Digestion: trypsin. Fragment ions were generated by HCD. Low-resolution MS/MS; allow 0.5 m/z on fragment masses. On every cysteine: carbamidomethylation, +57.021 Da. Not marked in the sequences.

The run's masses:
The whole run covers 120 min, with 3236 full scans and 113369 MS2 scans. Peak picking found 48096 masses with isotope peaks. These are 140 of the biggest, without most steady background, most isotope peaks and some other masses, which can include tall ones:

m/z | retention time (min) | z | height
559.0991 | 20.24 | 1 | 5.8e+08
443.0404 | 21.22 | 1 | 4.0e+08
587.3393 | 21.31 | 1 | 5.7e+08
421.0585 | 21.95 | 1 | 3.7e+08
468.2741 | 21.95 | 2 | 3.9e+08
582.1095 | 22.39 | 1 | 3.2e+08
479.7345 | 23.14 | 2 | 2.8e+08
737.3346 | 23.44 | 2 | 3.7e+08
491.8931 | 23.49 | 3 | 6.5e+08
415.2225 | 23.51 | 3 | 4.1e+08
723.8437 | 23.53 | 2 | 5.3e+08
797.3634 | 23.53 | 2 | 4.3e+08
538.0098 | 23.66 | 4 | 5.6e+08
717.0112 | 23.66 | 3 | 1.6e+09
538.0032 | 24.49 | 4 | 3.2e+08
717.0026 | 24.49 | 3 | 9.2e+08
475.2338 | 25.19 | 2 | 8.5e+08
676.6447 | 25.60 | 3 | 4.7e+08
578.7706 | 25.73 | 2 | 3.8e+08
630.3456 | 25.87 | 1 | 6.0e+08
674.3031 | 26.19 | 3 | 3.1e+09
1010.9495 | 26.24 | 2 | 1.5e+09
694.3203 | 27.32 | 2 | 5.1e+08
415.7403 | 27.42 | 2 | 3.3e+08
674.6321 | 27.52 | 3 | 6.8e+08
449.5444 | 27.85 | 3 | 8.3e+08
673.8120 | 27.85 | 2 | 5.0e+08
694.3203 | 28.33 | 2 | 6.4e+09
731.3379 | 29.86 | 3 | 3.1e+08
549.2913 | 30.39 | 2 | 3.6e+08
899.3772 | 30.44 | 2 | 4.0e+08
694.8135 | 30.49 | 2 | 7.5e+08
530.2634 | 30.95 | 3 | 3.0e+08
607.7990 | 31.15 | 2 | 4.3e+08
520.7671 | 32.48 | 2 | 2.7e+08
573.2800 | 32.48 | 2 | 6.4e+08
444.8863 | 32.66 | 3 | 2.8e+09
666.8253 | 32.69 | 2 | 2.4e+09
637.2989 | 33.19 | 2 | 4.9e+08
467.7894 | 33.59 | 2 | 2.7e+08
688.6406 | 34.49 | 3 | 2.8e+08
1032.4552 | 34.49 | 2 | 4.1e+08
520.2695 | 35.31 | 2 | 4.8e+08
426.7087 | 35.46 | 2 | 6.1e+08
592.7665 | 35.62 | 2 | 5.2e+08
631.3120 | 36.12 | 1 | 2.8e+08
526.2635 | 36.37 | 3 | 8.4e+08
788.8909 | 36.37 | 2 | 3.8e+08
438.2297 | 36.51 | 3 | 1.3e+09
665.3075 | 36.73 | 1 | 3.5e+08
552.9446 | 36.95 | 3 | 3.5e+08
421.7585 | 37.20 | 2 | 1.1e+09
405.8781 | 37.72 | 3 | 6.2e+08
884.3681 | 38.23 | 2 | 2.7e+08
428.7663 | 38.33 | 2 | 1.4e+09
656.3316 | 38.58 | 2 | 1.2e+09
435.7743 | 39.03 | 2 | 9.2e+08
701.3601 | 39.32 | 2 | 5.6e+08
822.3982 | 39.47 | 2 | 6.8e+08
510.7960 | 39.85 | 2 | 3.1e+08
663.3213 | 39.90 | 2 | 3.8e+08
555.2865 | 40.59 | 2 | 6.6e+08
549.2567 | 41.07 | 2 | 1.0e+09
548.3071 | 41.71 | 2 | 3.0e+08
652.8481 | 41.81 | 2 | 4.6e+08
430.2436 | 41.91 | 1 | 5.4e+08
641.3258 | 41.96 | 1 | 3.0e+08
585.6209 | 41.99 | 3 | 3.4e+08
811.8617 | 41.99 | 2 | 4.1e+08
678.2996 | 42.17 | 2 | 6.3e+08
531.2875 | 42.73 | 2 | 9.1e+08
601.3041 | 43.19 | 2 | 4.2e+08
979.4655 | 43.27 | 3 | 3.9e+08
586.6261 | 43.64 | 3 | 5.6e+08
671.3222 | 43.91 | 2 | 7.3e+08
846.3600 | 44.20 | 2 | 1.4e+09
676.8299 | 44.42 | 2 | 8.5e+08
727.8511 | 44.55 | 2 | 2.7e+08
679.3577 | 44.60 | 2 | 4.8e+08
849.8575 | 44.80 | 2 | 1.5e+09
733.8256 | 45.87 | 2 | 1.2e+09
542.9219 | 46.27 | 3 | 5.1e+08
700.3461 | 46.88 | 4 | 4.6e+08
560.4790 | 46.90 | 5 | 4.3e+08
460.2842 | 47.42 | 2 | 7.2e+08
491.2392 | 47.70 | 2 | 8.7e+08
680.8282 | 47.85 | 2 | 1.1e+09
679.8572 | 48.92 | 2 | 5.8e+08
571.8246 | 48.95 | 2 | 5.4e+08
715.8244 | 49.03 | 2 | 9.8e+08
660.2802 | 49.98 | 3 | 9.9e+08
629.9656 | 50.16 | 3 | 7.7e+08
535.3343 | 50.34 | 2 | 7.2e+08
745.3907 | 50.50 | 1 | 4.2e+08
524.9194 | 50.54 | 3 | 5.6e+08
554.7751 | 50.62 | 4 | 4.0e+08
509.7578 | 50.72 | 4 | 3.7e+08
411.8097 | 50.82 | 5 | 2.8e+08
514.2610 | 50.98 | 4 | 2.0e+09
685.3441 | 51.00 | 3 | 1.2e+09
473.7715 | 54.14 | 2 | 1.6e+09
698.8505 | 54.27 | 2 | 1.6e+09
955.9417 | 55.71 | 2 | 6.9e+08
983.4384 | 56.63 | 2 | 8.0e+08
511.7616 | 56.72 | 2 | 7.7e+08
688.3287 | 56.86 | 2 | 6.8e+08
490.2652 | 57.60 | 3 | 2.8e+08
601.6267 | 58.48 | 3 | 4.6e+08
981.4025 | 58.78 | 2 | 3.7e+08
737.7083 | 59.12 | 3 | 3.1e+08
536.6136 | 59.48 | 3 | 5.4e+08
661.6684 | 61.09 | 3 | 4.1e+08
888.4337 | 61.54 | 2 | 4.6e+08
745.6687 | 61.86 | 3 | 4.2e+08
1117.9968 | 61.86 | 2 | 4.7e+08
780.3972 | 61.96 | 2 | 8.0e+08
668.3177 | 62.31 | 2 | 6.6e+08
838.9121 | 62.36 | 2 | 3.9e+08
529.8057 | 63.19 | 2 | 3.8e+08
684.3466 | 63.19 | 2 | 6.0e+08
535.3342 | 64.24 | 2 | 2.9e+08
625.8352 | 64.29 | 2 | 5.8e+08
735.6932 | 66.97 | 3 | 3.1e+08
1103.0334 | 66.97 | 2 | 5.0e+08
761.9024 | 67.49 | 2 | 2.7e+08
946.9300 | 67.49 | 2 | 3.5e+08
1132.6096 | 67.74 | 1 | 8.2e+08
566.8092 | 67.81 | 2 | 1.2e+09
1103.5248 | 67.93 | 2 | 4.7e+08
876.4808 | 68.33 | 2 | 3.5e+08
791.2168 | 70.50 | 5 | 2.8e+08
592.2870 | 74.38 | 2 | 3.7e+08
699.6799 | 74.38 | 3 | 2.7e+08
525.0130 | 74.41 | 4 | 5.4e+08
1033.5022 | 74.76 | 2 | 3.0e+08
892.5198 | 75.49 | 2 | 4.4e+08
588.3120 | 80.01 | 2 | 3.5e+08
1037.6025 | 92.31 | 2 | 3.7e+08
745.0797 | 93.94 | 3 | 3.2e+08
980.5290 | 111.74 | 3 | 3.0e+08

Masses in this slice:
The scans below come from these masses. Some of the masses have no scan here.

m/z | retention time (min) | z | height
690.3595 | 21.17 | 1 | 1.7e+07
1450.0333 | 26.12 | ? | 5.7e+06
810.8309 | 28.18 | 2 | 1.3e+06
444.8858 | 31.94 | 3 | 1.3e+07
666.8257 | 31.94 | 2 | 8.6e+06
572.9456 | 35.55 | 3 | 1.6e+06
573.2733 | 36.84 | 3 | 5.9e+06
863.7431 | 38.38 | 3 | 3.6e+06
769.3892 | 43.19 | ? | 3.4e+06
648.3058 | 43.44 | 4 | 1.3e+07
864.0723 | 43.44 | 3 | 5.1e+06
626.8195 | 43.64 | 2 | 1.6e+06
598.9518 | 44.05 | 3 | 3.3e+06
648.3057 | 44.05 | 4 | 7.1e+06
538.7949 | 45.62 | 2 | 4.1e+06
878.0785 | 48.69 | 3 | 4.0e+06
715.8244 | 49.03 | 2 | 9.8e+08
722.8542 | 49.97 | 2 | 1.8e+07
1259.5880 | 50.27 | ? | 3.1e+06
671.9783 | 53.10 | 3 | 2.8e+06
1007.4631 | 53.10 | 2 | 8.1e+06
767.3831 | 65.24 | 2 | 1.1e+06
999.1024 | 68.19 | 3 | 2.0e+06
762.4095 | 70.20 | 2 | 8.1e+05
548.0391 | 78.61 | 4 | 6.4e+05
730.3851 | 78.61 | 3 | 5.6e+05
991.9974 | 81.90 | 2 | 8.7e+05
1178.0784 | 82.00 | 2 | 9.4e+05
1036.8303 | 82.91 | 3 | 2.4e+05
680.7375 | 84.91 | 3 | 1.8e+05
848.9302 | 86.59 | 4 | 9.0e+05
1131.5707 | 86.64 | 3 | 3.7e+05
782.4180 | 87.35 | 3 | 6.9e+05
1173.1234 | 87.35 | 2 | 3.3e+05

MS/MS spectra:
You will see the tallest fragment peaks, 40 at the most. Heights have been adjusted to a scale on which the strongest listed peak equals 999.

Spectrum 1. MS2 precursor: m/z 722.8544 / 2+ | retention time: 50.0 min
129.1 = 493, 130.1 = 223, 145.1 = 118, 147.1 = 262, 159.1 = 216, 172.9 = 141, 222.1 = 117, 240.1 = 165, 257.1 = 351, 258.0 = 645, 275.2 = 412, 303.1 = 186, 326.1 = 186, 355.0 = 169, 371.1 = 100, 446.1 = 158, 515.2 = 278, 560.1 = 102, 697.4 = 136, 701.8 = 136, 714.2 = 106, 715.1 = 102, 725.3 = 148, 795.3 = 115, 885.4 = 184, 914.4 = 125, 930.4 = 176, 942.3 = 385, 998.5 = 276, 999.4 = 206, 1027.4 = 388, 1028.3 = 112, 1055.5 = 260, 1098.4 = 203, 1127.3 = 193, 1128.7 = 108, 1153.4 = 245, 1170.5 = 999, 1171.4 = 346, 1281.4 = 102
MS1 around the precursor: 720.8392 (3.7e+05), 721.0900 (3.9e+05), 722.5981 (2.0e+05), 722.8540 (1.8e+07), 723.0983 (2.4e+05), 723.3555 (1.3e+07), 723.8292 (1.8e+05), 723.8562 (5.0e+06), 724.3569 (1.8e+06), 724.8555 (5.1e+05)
Leading candidate: (+43.01)-EWRPICGIDQK
How sure: highly likely
Matched peaks:
y1+	147.1
y2+	275.2
y5+	560.1
y8+	930.4
b1+	172.9
b3+	515.2
b5+	725.3
b6+	885.4
b7+	942.3
b8+	1055.5
b9+	1170.5
y1-H2O+	129.1
y2-H2O+	257.1
b9-NH3+	1153.4
a1+	145.1
a7+	914.4
imm W	159.1
b9+ isotope	1171.4

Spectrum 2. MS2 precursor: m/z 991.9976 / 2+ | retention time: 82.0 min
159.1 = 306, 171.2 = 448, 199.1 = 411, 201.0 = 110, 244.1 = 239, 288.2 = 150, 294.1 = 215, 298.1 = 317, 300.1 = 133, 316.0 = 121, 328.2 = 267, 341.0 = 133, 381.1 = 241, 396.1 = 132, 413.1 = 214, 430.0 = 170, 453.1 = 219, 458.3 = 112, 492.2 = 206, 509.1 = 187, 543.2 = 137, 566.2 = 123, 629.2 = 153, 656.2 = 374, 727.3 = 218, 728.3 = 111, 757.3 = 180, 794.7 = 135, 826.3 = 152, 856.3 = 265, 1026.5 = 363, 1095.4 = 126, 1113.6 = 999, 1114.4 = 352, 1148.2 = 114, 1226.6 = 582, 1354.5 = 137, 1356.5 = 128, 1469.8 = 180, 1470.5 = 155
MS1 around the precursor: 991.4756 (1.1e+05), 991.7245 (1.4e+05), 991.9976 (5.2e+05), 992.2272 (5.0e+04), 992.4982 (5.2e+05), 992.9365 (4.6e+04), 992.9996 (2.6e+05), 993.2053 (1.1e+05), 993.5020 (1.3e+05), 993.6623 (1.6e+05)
Leading candidate: VVEWDQISGLEAFQSFK
How sure: more likely than not
Alternative assignments: VVEWDIQSGLEAFQSFK, less likely
Matched peaks, taking the likeliest candidate:
y2+	294.1
y3+	381.1
y4+	509.1
y5+	656.2
y6+	727.3
y7+	856.3
y9+	1026.5
y10+	1113.6
y11+	1226.6
y12+	1354.5
y13+	1469.8
b2+	199.1
b3+	328.2
b5+	629.2
b6+	757.3
y4-NH3+	492.2
y10-H2O+	1095.4
a2+	171.2
a3+	300.1
imm W	159.1
y6+ isotope	728.3
y10+ isotope	1114.4

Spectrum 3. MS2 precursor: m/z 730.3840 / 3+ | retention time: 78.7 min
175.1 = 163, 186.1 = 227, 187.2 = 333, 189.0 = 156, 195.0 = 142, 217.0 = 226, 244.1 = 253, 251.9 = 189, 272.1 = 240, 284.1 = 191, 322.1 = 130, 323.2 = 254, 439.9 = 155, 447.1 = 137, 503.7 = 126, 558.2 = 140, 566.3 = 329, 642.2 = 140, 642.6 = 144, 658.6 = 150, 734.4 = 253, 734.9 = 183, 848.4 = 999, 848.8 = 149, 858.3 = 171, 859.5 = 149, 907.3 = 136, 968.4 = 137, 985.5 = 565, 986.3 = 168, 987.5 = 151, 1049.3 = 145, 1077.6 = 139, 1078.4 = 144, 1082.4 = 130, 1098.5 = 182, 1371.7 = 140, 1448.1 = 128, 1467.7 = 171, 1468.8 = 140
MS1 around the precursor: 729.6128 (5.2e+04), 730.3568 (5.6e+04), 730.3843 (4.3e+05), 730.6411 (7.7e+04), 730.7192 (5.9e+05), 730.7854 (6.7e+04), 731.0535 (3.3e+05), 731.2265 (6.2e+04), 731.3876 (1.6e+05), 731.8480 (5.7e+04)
Leading candidate: TDGKGDFVSLALHNGLLEFR
How sure: highly likely
Matched peaks:
y1+	175.1
y2+	322.1
y6+	734.4
y7+	848.4
y8+	985.5
y9+	1098.5
y11++	642.2
y13++	734.9
y18+++	658.6
b2+	217.0
b9+	907.3
y8-NH3+	968.4
a2+	189.0
y8+ isotope	986.3

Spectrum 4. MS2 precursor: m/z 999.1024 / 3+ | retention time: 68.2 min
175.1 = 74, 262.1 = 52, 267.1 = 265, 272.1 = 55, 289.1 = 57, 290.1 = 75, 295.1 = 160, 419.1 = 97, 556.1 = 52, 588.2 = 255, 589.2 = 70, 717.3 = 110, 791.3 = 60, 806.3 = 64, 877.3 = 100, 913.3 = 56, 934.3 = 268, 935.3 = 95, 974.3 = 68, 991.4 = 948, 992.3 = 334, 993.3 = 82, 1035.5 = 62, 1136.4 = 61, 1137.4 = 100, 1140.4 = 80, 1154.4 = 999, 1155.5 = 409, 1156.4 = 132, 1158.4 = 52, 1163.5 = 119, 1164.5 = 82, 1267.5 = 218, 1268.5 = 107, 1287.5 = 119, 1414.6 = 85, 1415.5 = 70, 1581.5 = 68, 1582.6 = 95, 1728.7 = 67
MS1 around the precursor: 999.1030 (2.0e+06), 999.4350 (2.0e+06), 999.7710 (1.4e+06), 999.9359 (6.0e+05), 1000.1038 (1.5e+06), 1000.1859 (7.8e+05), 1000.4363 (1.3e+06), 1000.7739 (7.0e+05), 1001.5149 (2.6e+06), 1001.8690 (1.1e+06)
Leading candidate: FFFNIHTQQCEEFIYGGCEGNQNR
How sure: almost certain
Matched peaks:
y1+	175.1
y2+	289.1
y5+	588.2
y6+	717.3
y7+	877.3
y8+	934.3
y9+	991.4
y10+	1154.4
y11+	1267.5
y12+	1414.6
b2+	295.1
b4+	556.1
b6+	806.3
b8+	1035.5
b9+	1163.5
b12+	1581.5
b12++	791.3
b13+	1728.7
b18++	1140.4
y2-NH3+	272.1
y9-NH3+	974.3
y10-H2O+	1136.4
y10-NH3+	1137.4
a2+	267.1
y5+ isotope	589.2
y8+ isotope	935.3
y9+ isotope	992.3
y10+ isotope	1155.5
b9+ isotope	1164.5
y11+ isotope	1268.5
y12+ isotope	1415.5

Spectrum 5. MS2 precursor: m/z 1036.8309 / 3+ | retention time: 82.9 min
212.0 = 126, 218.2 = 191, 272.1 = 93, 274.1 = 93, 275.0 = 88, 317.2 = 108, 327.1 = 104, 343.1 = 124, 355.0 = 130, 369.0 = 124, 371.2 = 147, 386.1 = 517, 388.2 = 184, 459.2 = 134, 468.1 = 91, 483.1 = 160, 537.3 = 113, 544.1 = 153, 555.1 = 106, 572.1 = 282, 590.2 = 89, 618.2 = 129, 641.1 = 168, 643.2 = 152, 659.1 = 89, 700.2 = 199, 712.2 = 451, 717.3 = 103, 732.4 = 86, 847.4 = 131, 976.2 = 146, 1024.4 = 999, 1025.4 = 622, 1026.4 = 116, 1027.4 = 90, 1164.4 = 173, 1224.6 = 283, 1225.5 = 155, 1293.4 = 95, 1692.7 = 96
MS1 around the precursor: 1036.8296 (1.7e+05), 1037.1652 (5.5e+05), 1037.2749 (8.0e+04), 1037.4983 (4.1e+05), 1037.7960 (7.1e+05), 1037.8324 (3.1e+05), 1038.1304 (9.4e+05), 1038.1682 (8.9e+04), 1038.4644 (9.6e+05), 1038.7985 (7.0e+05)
Leading candidate: TCIDGAVGCIPLCPQELSLPNLGCPNPR
How sure: highly likely
Matched peaks:
y2+	272.1
y3+	386.1
y4+	483.1
y5+	643.2
y6+	700.2
y9+	1024.4
y11+	1224.6
b5++	274.1
b6+	618.2
b7+	717.3
a6+	590.2
y9+ isotope	1025.4
y11+ isotope	1225.5

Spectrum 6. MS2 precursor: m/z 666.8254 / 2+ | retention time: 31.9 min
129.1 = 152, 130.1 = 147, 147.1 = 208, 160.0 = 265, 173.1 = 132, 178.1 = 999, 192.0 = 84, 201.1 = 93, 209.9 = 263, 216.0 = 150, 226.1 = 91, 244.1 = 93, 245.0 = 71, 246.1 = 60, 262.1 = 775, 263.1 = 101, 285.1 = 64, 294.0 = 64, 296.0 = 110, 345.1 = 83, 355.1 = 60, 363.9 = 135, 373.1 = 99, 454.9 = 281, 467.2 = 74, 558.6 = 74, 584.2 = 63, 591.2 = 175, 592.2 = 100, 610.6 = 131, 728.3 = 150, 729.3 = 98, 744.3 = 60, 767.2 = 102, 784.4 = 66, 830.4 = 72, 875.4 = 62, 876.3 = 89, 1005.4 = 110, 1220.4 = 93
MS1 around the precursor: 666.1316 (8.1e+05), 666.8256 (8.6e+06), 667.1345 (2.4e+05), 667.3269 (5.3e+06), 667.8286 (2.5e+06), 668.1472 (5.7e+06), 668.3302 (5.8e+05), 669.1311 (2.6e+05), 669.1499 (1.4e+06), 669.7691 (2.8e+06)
Leading candidate: LSQEFHSLEDK
How sure: almost certain
Matched peaks:
y1+	147.1
y2+	262.1
y5+	591.2
y5++	296.0
y6+	728.3
y7+	875.4
b2+	201.1
y1-H2O+	129.1
y2-H2O+	244.1
y3-H2O+	373.1
a2+	173.1

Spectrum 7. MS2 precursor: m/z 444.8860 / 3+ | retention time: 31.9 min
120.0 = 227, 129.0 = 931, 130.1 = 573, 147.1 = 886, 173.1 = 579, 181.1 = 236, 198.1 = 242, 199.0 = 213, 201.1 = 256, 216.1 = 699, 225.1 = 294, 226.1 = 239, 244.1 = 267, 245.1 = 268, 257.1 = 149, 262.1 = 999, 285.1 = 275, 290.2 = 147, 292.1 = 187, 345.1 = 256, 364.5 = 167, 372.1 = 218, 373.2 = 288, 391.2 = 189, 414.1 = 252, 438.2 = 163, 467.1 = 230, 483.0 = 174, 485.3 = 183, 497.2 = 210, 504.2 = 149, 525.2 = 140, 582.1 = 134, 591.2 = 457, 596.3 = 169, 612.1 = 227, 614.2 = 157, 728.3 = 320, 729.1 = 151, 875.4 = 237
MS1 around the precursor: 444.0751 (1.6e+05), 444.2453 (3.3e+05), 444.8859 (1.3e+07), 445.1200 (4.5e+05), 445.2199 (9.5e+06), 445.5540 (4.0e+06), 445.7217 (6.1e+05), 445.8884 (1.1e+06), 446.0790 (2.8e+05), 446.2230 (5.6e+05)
The same neutral mass as scan 6, in a different charge state and at about the same time. The peaks in common include that scan's b2+, y1+, y2+, y5+, y6+ and y7+.
Leading candidate: LSQEFHSLEDK
How sure: almost certain
Matched peaks:
y1+	147.1
y2+	262.1
y3+	391.2
y4+	504.2
y5+	591.2
y6+	728.3
y6++	364.5
y7+	875.4
y7++	438.2
b2+	201.1
y1-H2O+	129.0
y2-H2O+	244.1
y2-NH3+	245.1
y3-H2O+	373.2
a2+	173.1
imm F	120.0

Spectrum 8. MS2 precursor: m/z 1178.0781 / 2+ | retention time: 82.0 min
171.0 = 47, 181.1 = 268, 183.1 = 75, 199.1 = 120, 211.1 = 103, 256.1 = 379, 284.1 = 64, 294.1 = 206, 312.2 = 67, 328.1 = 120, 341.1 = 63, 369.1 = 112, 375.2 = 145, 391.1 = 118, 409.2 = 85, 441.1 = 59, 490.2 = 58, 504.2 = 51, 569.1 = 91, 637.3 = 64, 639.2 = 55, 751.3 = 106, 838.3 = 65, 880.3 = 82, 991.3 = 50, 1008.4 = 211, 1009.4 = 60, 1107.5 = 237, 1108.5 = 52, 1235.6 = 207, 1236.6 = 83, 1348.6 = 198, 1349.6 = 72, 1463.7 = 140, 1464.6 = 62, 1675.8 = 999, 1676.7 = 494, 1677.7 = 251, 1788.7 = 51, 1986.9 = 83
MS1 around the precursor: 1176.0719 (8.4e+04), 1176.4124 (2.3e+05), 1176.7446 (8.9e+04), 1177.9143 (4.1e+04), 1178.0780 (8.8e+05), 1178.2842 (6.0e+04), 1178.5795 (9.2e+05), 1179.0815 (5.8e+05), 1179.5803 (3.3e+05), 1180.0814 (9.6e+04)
Leading candidate: no reliable match

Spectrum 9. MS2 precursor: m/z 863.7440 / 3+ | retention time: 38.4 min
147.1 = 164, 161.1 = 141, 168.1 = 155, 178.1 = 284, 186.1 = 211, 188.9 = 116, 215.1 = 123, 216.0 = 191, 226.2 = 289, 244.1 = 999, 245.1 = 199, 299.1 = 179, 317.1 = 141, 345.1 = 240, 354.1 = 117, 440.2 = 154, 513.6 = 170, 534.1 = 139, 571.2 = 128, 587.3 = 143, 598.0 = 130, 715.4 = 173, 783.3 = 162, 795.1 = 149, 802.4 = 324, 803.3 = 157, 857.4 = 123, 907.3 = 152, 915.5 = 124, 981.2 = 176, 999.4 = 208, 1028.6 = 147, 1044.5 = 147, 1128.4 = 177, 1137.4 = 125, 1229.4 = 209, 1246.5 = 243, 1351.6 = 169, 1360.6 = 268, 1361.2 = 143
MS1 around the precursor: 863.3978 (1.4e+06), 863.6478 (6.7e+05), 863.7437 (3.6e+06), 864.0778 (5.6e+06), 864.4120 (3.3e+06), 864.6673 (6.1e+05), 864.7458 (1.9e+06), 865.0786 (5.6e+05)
Leading candidate: TSQLTDHSEETNSDELSKELTPK
How sure: almost certain
Matched peaks:
y1+	147.1
y2+	244.1
y3+	345.1
y5+	587.3
y6+	715.4
y7+	802.4
y8+	915.5
y9+	1044.5
y11+	1246.5
y12+	1360.6
y20++	1137.4
b2+	188.9
b3+	317.1
b7+	783.3
b9+	999.4
b10+	1128.4
b11+	1229.4
y2-H2O+	226.2
y4-H2O+	440.2
b3-H2O+	299.1
a2+	161.1
y7+ isotope	803.3

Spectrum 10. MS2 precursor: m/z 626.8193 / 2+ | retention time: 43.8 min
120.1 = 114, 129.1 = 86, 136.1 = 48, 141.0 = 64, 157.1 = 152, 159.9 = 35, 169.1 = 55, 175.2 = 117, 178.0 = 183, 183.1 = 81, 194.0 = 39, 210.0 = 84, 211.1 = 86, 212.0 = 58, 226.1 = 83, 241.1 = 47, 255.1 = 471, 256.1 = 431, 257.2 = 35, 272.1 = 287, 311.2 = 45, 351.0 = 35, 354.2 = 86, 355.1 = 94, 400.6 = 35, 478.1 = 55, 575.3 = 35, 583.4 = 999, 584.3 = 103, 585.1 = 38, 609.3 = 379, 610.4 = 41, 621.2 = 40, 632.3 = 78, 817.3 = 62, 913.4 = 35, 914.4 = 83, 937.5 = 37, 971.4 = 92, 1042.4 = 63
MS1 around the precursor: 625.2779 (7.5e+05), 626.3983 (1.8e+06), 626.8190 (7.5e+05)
Leading candidate: LPAGPPVSGHFSS
How sure: highly likely
Matched peaks:
y6+	621.2
y8+	817.3
y9+	914.4
y10+	971.4
b2+	211.1
b7+	632.3
b10+	913.4
b2-NH3+	194.0
a2+	183.1
imm F	120.1

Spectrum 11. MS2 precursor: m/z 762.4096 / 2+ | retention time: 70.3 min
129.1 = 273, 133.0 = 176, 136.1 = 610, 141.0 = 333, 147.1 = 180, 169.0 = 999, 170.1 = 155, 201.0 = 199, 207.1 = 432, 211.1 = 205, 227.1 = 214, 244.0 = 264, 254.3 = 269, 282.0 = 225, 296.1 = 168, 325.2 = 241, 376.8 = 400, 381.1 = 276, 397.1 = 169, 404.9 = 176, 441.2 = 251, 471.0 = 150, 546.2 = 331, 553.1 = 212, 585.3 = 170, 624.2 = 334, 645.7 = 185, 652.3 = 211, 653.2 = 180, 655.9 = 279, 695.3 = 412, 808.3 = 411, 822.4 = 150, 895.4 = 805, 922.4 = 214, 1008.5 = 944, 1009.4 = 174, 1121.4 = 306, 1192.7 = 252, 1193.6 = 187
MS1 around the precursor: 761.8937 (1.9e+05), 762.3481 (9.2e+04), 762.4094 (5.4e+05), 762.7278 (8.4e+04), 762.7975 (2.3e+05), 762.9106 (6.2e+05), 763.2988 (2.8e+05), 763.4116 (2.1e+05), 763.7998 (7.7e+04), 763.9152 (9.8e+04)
Leading candidate: YAPAILSLAAQYDK
How sure: almost certain
Matched peaks:
y1+	147.1
y4+	553.1
y5+	624.2
y6+	695.3
y7+	808.3
y7++	404.9
y8+	895.4
y9+	1008.5
y10+	1121.4
y11+	1192.7
y1-H2O+	129.1
y2-H2O+	244.0
a2+	207.1
y9+ isotope	1009.4
y11+ isotope	1193.6

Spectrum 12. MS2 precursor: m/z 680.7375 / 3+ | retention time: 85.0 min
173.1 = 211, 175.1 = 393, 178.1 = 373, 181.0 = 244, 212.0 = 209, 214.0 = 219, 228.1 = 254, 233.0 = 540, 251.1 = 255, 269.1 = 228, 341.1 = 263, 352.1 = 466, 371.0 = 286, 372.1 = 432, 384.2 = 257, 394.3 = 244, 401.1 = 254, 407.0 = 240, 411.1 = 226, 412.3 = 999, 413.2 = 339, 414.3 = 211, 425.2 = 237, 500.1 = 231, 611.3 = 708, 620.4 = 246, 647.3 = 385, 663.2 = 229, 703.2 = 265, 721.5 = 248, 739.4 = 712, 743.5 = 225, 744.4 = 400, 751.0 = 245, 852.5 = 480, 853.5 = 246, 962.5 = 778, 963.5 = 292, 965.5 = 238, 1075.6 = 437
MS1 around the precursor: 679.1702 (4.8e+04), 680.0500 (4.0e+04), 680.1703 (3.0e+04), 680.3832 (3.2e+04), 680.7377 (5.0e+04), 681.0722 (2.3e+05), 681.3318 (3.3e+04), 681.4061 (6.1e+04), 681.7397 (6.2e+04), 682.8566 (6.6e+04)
Leading candidate: HIQGALTQLLLLGAPLPER
How sure: almost certain
Matched peaks:
y1+	175.1
y3+	401.1
y5+	611.3
y7+	739.4
y8+	852.5
y9+	965.5
b2+	251.1
b6+	620.4
b7+	721.5
b8++	425.2
b9+	962.5
b10+	1075.6
y3-NH3+	384.2
y8+ isotope	853.5
b9+ isotope	963.5

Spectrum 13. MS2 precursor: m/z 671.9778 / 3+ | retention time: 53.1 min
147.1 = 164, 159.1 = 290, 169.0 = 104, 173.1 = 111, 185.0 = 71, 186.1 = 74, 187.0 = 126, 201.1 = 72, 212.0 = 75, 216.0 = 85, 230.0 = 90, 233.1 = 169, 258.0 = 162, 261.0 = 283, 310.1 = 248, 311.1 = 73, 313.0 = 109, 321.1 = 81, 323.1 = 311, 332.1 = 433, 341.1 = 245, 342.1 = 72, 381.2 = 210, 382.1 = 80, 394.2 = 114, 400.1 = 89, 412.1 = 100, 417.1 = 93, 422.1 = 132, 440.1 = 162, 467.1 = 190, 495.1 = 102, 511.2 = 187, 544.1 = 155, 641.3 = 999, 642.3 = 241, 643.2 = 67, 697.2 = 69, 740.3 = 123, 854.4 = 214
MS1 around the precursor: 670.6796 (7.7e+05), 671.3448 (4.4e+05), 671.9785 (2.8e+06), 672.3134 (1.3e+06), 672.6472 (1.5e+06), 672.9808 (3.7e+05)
Leading candidate: EGATVAWDDSQNVPYAYK
How sure: almost certain
Matched peaks:
y1+	147.1
y2+	310.1
y3+	381.2
y4+	544.1
y5+	641.3
y5++	321.1
y6+	740.3
y7+	854.4
b2+	187.0
b3+	258.0
b2-H2O+	169.0
b4-H2O+	341.1
b5-H2O+	440.1
b6-H2O+	511.2
b7-H2O+	697.2
imm W	159.1
y5+ isotope	642.3

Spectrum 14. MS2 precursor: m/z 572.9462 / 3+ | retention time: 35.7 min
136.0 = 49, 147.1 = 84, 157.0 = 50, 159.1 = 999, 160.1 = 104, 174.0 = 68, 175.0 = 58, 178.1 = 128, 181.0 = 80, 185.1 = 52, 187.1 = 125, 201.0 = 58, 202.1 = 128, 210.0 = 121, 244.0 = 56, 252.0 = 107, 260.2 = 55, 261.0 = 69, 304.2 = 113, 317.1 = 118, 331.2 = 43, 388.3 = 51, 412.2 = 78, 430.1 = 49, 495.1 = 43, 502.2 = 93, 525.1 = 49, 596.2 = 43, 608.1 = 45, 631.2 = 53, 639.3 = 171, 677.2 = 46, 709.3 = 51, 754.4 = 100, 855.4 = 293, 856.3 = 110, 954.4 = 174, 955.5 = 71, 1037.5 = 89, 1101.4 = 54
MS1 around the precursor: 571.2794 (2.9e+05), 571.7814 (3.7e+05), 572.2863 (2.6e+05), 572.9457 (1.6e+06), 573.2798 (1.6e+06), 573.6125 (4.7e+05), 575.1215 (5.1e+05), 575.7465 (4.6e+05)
Leading candidate: SVNSDLM(+15.99)VTDHNGAIK
How sure: almost certain
Matched peaks:
y1+	147.1
y2+	260.2
y3+	331.2
y5+	502.2
y6+	639.3
y7+	754.4
y8+	855.4
y9+	954.4
y10+	1101.4
y13++	709.3
b2+	187.1
a2+	159.1
b5++ or y5++	252.0
y8+ isotope	856.3
y9+ isotope	955.5

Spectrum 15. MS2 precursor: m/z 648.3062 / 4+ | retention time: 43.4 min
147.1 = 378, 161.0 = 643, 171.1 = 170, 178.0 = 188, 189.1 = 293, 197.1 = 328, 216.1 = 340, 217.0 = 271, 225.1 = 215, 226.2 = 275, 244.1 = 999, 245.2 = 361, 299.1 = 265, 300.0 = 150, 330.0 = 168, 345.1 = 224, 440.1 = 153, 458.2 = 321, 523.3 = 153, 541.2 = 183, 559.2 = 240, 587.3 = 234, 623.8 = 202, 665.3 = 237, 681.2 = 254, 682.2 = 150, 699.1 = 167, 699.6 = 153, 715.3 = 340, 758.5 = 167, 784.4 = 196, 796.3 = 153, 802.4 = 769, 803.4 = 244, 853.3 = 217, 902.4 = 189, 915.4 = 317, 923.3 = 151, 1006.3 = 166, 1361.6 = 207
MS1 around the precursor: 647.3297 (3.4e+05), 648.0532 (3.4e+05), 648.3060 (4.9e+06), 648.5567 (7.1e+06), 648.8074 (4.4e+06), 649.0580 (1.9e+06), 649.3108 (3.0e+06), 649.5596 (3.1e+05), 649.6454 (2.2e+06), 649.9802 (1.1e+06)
Compared with scan 9, the neutral mass is about 0.99 Da heavier. Shared peaks include scan 9's b2+, y1+, y2+, y3+, y5+, y6+, y7+ and y8+.
Leading candidate: TSQLTDHSEETN(+0.98)SDELSKELTPK
How sure: highly likely
Alternative assignments: TSQ(+0.98)LTDHSEETNSDELSKELTPK, less likely
Matched peaks, taking the likeliest candidate:
y1+	147.1
y2+	244.1
y3+	345.1
y4+	458.2
y5+	587.3
y6+	715.3
y7+	802.4
y8+	915.4
y11++	623.8
y12+	1361.6
y12++	681.2
y14++	796.3
b2+	189.1
y2-H2O+	226.2
y7-H2O+	784.4
b2-H2O+	171.1
b3-H2O+	299.1
b8-NH3+	853.3
a2+	161.0
y7+ isotope	803.4

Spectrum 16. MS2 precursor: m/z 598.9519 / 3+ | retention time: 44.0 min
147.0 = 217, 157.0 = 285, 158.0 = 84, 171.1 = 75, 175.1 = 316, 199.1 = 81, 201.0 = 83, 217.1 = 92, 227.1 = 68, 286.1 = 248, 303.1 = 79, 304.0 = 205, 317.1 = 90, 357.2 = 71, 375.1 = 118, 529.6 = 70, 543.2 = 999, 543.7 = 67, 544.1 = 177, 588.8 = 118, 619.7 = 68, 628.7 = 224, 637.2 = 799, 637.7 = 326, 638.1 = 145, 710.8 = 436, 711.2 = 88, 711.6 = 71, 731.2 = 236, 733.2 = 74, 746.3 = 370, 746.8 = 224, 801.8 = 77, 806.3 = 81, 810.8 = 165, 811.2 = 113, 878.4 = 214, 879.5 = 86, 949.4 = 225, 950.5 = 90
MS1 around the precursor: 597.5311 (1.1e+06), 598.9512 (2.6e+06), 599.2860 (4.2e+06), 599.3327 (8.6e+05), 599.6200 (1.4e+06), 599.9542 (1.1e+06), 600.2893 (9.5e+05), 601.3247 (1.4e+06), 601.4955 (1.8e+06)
Leading candidate: SSEAFPTNFRDPEAAR
How sure: almost certain
Matched peaks:
y3+	317.1
y5+	543.2
y10++	588.8
y11++	637.2
y12++	710.8
y13++	746.3
b3+	304.0
b4+	375.1
b3-H2O+	286.1
b4-H2O+	357.2
a2+	147.0
b2-H2O+ or y1-H2O+	157.0
y1+ or b2+	175.1
y11-NH3++ or y11-H2O++	628.7
b15++ or y14++	810.8

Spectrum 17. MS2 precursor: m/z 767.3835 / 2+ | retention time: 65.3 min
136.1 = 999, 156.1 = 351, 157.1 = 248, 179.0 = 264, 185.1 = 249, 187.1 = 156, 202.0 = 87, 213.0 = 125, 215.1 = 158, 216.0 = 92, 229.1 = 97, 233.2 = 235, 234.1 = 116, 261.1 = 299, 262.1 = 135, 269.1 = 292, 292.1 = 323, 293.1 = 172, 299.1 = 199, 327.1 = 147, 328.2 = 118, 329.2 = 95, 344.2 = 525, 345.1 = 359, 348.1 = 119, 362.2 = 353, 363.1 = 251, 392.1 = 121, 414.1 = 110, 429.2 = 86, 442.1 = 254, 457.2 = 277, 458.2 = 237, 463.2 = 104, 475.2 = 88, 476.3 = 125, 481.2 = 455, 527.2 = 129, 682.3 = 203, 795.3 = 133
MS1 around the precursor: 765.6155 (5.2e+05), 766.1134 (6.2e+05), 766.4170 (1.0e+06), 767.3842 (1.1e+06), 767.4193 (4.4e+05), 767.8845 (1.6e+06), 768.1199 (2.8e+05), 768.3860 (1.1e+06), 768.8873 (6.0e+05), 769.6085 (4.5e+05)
Leading candidate: ALYYDLISNPDIH
How sure: almost certain
Matched peaks:
y1+	156.1
y2+	269.1
y4+	481.2
y6+	682.3
y7+	795.3
b2+	185.1
b3+	348.1
y4-H2O+	463.2
imm Y	136.1

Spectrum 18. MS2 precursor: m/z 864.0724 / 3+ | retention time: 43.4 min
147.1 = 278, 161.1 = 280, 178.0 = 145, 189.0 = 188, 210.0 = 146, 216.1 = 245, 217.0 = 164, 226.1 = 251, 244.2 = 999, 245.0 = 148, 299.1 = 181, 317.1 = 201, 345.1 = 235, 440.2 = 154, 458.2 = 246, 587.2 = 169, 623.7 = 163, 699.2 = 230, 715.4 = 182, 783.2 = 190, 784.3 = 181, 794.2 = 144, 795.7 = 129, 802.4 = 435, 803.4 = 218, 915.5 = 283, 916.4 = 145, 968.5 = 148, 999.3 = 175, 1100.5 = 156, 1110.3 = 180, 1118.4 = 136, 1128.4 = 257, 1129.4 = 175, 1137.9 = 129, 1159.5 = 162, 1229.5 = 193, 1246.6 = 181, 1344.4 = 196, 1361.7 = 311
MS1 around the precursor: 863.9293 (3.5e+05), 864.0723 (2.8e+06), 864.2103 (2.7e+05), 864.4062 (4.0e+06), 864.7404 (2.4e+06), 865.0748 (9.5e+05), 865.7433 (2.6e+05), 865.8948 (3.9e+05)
Same neutral mass as scan 15, in a different charge state and at about the same time. The peaks in common include scan 15's y3+, y4+, y5+, y6+, y7+, y8+, y11++ and y12+.
Leading candidate: TSQLTDHSEETN(+0.98)SDELSKELTPK
How sure: highly likely
Matched peaks:
y1+	147.1
y2+	244.2
y3+	345.1
y4+	458.2
y5+	587.2
y6+	715.4
y7+	802.4
y8+	915.5
y10+	1159.5
y11+	1246.6
y11++	623.7
y12+	1361.7
y20++	1137.9
b2+	189.0
b3+	317.1
b9+	999.3
b10+	1128.4
b11+	1229.5
b12+	1344.4
y2-H2O+	226.1
y4-H2O+	440.2
b3-H2O+	299.1
a2+	161.1
b7+ or b21+++	783.2
y7+ isotope	803.4
y8+ isotope	916.4
b10+ isotope	1129.4

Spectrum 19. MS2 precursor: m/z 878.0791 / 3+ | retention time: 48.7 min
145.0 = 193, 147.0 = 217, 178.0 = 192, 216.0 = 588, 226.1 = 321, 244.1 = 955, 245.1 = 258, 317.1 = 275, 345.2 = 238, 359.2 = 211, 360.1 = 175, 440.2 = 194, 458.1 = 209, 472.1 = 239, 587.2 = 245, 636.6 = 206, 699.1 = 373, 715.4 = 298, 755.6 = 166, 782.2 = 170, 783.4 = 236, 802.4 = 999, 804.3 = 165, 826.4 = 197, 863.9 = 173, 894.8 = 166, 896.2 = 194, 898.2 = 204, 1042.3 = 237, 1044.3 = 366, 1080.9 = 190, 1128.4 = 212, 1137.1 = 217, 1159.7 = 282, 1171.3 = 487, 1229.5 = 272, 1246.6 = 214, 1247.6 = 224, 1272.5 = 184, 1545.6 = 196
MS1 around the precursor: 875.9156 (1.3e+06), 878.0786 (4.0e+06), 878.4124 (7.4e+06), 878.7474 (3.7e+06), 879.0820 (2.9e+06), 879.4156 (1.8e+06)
Compared with scan 9, this peptide measures about 43.01 Da heavier. Shared peaks include that scan's y1+, y2+, y5+, y6+, y7+, y9+, y11+ and y20++. Shifted by that mass: that scan's b7+ to 826.4, b9+ to 1042.3, b10+ to 1171.3, b11+ to 1272.5.
Leading candidate: (+43.01)-TSQLTDHSEETNSDELSKELTPK
How sure: more likely than not
Matched peaks:
y1+	147.0
y2+	244.1
y4+	458.1
y5+	587.2
y6+	715.4
y7+	802.4
y9+	1044.3
y10+	1159.7
y11+	1246.6
y19++	1080.9
y20++	1137.1
b1+	145.0
b7+	826.4
b9+	1042.3
b10+	1171.3
b11+	1272.5
b11++	636.6
y2-H2O+	226.1
y4-H2O+	440.2
y11-NH3+	1229.5
y16-H2O++	894.8
b8-NH3+	896.2
y3+ or b6++	345.2

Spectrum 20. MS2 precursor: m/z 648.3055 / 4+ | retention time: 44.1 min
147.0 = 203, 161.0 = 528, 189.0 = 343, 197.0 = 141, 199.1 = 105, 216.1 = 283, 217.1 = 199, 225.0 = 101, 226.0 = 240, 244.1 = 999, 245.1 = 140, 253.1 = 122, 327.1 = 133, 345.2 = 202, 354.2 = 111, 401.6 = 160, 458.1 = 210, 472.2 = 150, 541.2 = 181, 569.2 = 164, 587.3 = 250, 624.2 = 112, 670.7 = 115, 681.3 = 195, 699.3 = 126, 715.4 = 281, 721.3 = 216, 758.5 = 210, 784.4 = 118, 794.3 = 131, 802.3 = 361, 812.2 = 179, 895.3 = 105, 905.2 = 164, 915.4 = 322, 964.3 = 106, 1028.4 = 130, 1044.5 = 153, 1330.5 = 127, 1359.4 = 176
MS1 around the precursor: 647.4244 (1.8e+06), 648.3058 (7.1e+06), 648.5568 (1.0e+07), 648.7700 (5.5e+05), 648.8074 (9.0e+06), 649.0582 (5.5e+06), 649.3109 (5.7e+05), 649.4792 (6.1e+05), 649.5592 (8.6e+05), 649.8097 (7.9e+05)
The same neutral mass as scan 18, in a different charge state. Recurring here: that scan's y1+, y2+, y3+, y5+, y6+, y7+, y8+ and y11++.
Leading candidate: TSQLTDHSEETN(+0.98)SDELSKELTPK
How sure: more likely than not
Alternative assignments: TSQ(+0.98)LTDHSEETNSDELSKELTPK, less likely
Matched peaks, taking the likeliest candidate:
y1+	147.0
y2+	244.1
y3+	345.2
y5+	587.3
y6+	715.4
y7+	802.3
y7++	401.6
y8+	915.4
y9+	1044.5
y11++	624.2
y12++	681.3
y19+++	721.3
b2+	189.0
y2-H2O+	226.0
y3-H2O+	327.1
y7-H2O+	784.4
a2+	161.0
y4+ or y8++	458.1
b16++ or y16-H2O++	895.3

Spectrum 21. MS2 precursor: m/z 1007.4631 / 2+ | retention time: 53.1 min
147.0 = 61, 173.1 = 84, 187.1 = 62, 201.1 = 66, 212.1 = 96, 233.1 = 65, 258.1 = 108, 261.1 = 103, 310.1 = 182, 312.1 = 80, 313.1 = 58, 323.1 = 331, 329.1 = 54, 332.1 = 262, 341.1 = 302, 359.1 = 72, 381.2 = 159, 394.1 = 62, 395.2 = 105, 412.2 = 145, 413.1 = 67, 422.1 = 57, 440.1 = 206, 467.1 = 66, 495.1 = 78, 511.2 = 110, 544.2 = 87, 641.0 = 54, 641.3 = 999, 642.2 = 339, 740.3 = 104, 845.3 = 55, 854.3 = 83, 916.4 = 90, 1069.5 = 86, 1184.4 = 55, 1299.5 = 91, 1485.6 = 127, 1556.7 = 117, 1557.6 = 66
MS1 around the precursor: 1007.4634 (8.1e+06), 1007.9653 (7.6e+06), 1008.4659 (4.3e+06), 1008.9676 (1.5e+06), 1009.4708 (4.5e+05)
Same neutral mass as scan 13, at another charge and at about the same time. The peaks in common include scan 13's b3+, y1+, y2+, y3+, y4+, y5+, y6+ and y7+.
Leading candidate: EGATVAWDDSQNVPYAYK
How sure: almost certain
Matched peaks:
y1+	147.0
y2+	310.1
y3+	381.2
y4+	544.2
y5+	641.3
y6+	740.3
y7+	854.3
y9+	1069.5
y10+	1184.4
y11+	1299.5
y12+	1485.6
y13+	1556.7
b2+	187.1
b3+	258.1
b4+	359.1
b4-H2O+	341.1
b5-H2O+	440.1
b6-H2O+	511.2
y5+ isotope	642.2
y13+ isotope	1557.6

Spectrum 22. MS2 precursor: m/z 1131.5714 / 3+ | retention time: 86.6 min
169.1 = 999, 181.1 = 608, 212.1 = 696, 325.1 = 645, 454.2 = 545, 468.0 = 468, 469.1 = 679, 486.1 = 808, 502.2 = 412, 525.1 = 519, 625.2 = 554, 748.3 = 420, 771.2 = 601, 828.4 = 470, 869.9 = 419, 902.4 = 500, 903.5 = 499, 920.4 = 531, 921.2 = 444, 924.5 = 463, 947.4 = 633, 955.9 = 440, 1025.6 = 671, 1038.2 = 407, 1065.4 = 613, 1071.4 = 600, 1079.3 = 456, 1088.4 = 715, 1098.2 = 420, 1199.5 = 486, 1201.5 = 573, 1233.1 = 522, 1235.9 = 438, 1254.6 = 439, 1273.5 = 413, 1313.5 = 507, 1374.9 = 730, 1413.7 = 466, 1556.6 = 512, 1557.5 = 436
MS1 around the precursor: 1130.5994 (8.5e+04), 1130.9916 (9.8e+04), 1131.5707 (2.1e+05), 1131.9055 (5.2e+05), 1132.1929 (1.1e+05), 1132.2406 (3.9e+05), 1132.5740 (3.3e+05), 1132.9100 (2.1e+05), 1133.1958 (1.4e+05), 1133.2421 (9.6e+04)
Leading candidate: APLPNLEALHQVEIELSEHALTTDTAIHTDN
How sure: highly likely
Matched peaks:
y4+	486.1
y7+	771.2
y10+	1088.4
y11+	1201.5
y16++	869.9
y28++	1556.6
y28+++	1038.2
b2+	169.1
b15++	828.4
b23++ or y12-H2O+	1254.6

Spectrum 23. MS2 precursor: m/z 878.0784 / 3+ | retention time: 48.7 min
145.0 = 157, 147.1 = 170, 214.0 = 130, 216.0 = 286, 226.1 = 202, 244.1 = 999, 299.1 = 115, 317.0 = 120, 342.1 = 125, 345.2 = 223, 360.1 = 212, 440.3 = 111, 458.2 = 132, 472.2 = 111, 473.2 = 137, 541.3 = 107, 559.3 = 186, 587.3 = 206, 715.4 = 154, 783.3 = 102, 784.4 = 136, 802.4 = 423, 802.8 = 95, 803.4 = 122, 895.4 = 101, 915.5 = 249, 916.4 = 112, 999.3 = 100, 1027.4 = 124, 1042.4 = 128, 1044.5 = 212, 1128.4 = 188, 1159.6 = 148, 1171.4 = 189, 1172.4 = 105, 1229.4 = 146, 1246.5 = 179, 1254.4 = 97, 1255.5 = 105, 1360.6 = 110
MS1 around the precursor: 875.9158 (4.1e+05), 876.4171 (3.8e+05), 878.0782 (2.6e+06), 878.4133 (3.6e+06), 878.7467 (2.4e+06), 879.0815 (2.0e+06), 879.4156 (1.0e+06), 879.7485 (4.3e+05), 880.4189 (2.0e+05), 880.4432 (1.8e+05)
Against scan 9, the neutral mass is about 43.00 Da heavier. The peaks in common include scan 9's y3+, y5+, y6+, y7+, y8+, y9+, y11+ and y12+. Shifted by that mass: that scan's b3+ to 360.1, b9+ to 1042.4, b10+ to 1171.4.
Leading candidate: (+43.01)-TSQLTDHSEETNSDELSKELTPK
How sure: highly likely
Matched peaks:
y1+	147.1
y2+	244.1
y3+	345.2
y4+	458.2
y5+	587.3
y6+	715.4
y7+	802.4
y8+	915.5
y9+	1044.5
y10+	1159.6
y11+	1246.5
y12+	1360.6
b1+	145.0
b3+	360.1
b4+	473.2
b9+	1042.4
b10+	1171.4
y2-H2O+	226.1
y4-H2O+	440.3
y7-H2O+	784.4
y9-NH3+	1027.4
b2-H2O+	214.0
b3-H2O+	342.1
b11-H2O+	1254.4
y20-NH3++ or y20-H2O++	1128.4
y8+ isotope	916.4
b10+ isotope	1172.4

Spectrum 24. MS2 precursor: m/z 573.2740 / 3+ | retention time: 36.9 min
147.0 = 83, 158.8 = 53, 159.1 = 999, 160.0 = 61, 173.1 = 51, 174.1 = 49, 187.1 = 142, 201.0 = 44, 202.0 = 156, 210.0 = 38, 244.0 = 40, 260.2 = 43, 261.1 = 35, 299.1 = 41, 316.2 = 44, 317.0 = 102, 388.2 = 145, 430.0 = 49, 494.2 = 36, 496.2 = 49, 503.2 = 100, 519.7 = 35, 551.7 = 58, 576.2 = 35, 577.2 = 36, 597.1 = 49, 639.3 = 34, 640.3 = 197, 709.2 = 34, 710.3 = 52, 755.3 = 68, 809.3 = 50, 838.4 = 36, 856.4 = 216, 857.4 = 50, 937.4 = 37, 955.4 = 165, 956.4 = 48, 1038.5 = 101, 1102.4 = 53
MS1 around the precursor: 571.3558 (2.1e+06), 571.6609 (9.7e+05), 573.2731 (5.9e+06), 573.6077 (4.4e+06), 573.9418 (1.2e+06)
Compared with scan 14, this peptide measures about 0.98 Da heavier. Recurring here: scan 14's b2+, y1+, y2+ and y13++.
Leading candidate: SVNSDLM(+15.99)VTDHN(+0.98)GAIK
How sure: highly likely
Matched peaks:
y1+	147.0
y2+	260.2
y4+	388.2
y5+	503.2
y6+	640.3
y7+	755.3
y8+	856.4
y9+	955.4
y10+	1102.4
y10++	551.7
y13++	709.2
b2+	187.1
y8-H2O+	838.4
y9-H2O+	937.4
a2+	159.1
y8+ isotope	857.4
y9+ isotope	956.4

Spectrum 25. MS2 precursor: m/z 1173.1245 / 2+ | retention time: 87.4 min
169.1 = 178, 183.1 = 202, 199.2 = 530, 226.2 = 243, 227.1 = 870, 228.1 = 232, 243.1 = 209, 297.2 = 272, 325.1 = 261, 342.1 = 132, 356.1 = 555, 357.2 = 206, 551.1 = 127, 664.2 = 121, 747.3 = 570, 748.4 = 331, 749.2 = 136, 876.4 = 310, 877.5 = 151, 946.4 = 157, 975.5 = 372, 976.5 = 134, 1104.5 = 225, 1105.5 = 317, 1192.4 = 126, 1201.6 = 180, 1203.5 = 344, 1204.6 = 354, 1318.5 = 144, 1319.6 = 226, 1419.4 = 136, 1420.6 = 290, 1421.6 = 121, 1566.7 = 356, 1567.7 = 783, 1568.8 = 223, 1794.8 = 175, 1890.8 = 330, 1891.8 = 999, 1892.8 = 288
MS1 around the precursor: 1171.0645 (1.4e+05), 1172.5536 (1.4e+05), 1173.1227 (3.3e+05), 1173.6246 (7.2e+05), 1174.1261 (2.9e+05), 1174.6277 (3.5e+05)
Leading candidate: LLEVPAGVFTDVEVEGPAVTFR
How sure: almost certain
Matched peaks:
y7+	747.3
y8+	876.4
y9+	975.5
y10+	1104.5
y11+	1203.5
y12+	1318.5
y14+	1566.7
y18+	1890.8
y18++	946.4
b2+	227.1
b3+	356.1
a2+	199.2
y7+ isotope	748.4
y8+ isotope	877.5
y9+ isotope	976.5

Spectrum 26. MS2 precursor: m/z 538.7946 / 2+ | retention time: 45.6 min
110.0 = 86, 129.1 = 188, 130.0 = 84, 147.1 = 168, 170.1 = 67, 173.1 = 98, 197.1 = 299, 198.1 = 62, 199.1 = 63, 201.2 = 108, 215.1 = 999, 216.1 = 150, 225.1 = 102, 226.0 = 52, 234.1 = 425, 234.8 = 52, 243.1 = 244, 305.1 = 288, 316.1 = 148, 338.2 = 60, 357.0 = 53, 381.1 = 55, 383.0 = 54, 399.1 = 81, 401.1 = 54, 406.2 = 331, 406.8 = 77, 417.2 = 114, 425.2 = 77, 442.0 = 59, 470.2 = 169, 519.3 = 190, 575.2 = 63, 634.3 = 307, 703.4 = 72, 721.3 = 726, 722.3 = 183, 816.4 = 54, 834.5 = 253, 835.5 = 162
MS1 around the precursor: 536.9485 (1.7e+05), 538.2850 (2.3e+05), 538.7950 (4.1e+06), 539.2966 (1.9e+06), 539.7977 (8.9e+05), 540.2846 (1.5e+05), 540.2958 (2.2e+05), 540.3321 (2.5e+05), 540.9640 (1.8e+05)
Leading candidate: ELLSDITASK
How sure: almost certain
Matched peaks:
y1+	147.1
y2+	234.1
y3+	305.1
y4+	406.2
y5+	519.3
y6+	634.3
y7+	721.3
y8+	834.5
b2+	243.1
y1-H2O+	129.1
y7-H2O+	703.4
y8-H2O+	816.4
b2-H2O+	225.1
b3-H2O+	338.2
b4-H2O+	425.2
a2+	215.1
y7+ isotope	722.3
y8+ isotope	835.5

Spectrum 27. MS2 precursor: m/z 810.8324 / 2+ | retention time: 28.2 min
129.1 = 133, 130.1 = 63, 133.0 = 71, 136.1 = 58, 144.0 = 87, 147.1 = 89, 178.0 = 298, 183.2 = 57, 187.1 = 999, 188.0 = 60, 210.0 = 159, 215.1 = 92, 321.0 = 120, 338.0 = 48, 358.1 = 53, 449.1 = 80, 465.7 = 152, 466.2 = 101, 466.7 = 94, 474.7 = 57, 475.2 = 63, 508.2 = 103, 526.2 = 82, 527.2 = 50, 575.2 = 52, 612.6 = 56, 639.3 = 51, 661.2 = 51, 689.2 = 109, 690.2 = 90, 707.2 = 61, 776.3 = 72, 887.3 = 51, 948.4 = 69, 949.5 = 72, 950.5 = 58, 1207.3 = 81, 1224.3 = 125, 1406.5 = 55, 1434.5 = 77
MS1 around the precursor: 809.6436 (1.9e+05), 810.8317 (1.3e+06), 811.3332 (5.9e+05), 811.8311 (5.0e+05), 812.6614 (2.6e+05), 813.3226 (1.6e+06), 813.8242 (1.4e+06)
Leading candidate: CCQSNGCNKDPLPA
How sure: highly likely
Matched peaks:
y2+	187.1
b2+	321.0
b3+	449.1
b6+	707.2
b10+	1224.3
b11++	661.2
b12+	1434.5
b6-H2O+	689.2
b10-NH3+	1207.3
a1+	133.0
a4+	508.2
a12+	1406.5

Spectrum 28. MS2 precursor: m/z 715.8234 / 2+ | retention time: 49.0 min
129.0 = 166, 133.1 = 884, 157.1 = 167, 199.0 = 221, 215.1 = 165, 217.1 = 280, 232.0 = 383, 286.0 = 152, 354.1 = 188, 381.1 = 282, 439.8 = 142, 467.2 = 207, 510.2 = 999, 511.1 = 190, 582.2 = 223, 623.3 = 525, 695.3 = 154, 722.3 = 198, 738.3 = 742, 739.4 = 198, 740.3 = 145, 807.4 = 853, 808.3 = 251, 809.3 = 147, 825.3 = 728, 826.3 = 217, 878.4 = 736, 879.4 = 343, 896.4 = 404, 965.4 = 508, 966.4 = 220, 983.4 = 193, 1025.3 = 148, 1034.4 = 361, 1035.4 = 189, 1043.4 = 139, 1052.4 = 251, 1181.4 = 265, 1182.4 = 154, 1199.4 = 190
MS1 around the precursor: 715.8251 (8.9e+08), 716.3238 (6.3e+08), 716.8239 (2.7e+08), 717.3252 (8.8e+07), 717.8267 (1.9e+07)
Leading candidate: (+43.01)-ISHELDSASSEVN
How sure: more likely than not
Matched peaks:
y1+	133.1
y2+	232.0
y8+	808.3
b1+	157.1
b3+	381.1
b4+	510.2
b5+	623.3
b6+	738.3
b7+	825.3
b8+	896.4
b9+	983.4
b11+	1199.4
y2-NH3+	215.1
b7-H2O+	807.4
b8-H2O+	878.4
b9-H2O+	965.4
b10-H2O+	1052.4
b11-H2O+	1181.4
a1+	129.0
b4+ isotope	511.1
b6+ isotope	739.4
y8+ isotope	809.3
b7+ isotope	826.3
b8-H2O+ isotope	879.4
b9-H2O+ isotope	966.4
b11-H2O+ isotope	1182.4

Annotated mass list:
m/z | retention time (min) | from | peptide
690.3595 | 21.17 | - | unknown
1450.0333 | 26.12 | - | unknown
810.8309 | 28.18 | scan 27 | CCQSNGCNKDPLPA
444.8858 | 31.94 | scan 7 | LSQEFHSLEDK
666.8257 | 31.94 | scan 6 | LSQEFHSLEDK
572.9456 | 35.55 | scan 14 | SVNSDLM(+15.99)VTDHNGAIK
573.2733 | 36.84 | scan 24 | SVNSDLM(+15.99)VTDHN(+0.98)GAIK
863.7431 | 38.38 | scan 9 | TSQLTDHSEETNSDELSKELTPK
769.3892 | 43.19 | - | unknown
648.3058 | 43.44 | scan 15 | TSQLTDHSEETN(+0.98)SDELSKELTPK (site uncertain)
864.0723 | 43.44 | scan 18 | TSQLTDHSEETN(+0.98)SDELSKELTPK
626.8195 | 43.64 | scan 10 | LPAGPPVSGHFSS
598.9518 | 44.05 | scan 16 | SSEAFPTNFRDPEAAR
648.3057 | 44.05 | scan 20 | TSQLTDHSEETN(+0.98)SDELSKELTPK (site uncertain)
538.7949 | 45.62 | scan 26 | ELLSDITASK
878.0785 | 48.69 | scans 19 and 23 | (+43.01)-TSQLTDHSEETNSDELSKELTPK
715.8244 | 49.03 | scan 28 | (+43.01)-ISHELDSASSEVN (uncertain)
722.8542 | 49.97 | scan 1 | (+43.01)-EWRPICGIDQK
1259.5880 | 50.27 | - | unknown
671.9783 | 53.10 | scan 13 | EGATVAWDDSQNVPYAYK
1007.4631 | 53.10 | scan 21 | EGATVAWDDSQNVPYAYK
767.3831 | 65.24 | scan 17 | ALYYDLISNPDIH
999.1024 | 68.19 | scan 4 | FFFNIHTQQCEEFIYGGCEGNQNR
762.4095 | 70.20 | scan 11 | YAPAILSLAAQYDK
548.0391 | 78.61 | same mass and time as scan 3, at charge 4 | TDGKGDFVSLALHNGLLEFR
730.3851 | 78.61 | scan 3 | TDGKGDFVSLALHNGLLEFR
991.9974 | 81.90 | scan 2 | VVEWDQISGLEAFQSFK (uncertain)
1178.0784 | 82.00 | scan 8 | unknown
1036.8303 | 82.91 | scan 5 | TCIDGAVGCIPLCPQELSLPNLGCPNPR
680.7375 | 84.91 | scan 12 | HIQGALTQLLLLGAPLPER
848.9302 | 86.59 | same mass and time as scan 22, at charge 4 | APLPNLEALHQVEIELSEHALTTDTAIHTDN
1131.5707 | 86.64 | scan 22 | APLPNLEALHQVEIELSEHALTTDTAIHTDN
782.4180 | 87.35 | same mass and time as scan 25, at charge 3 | LLEVPAGVFTDVEVEGPAVTFR
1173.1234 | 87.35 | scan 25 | LLEVPAGVFTDVEVEGPAVTFR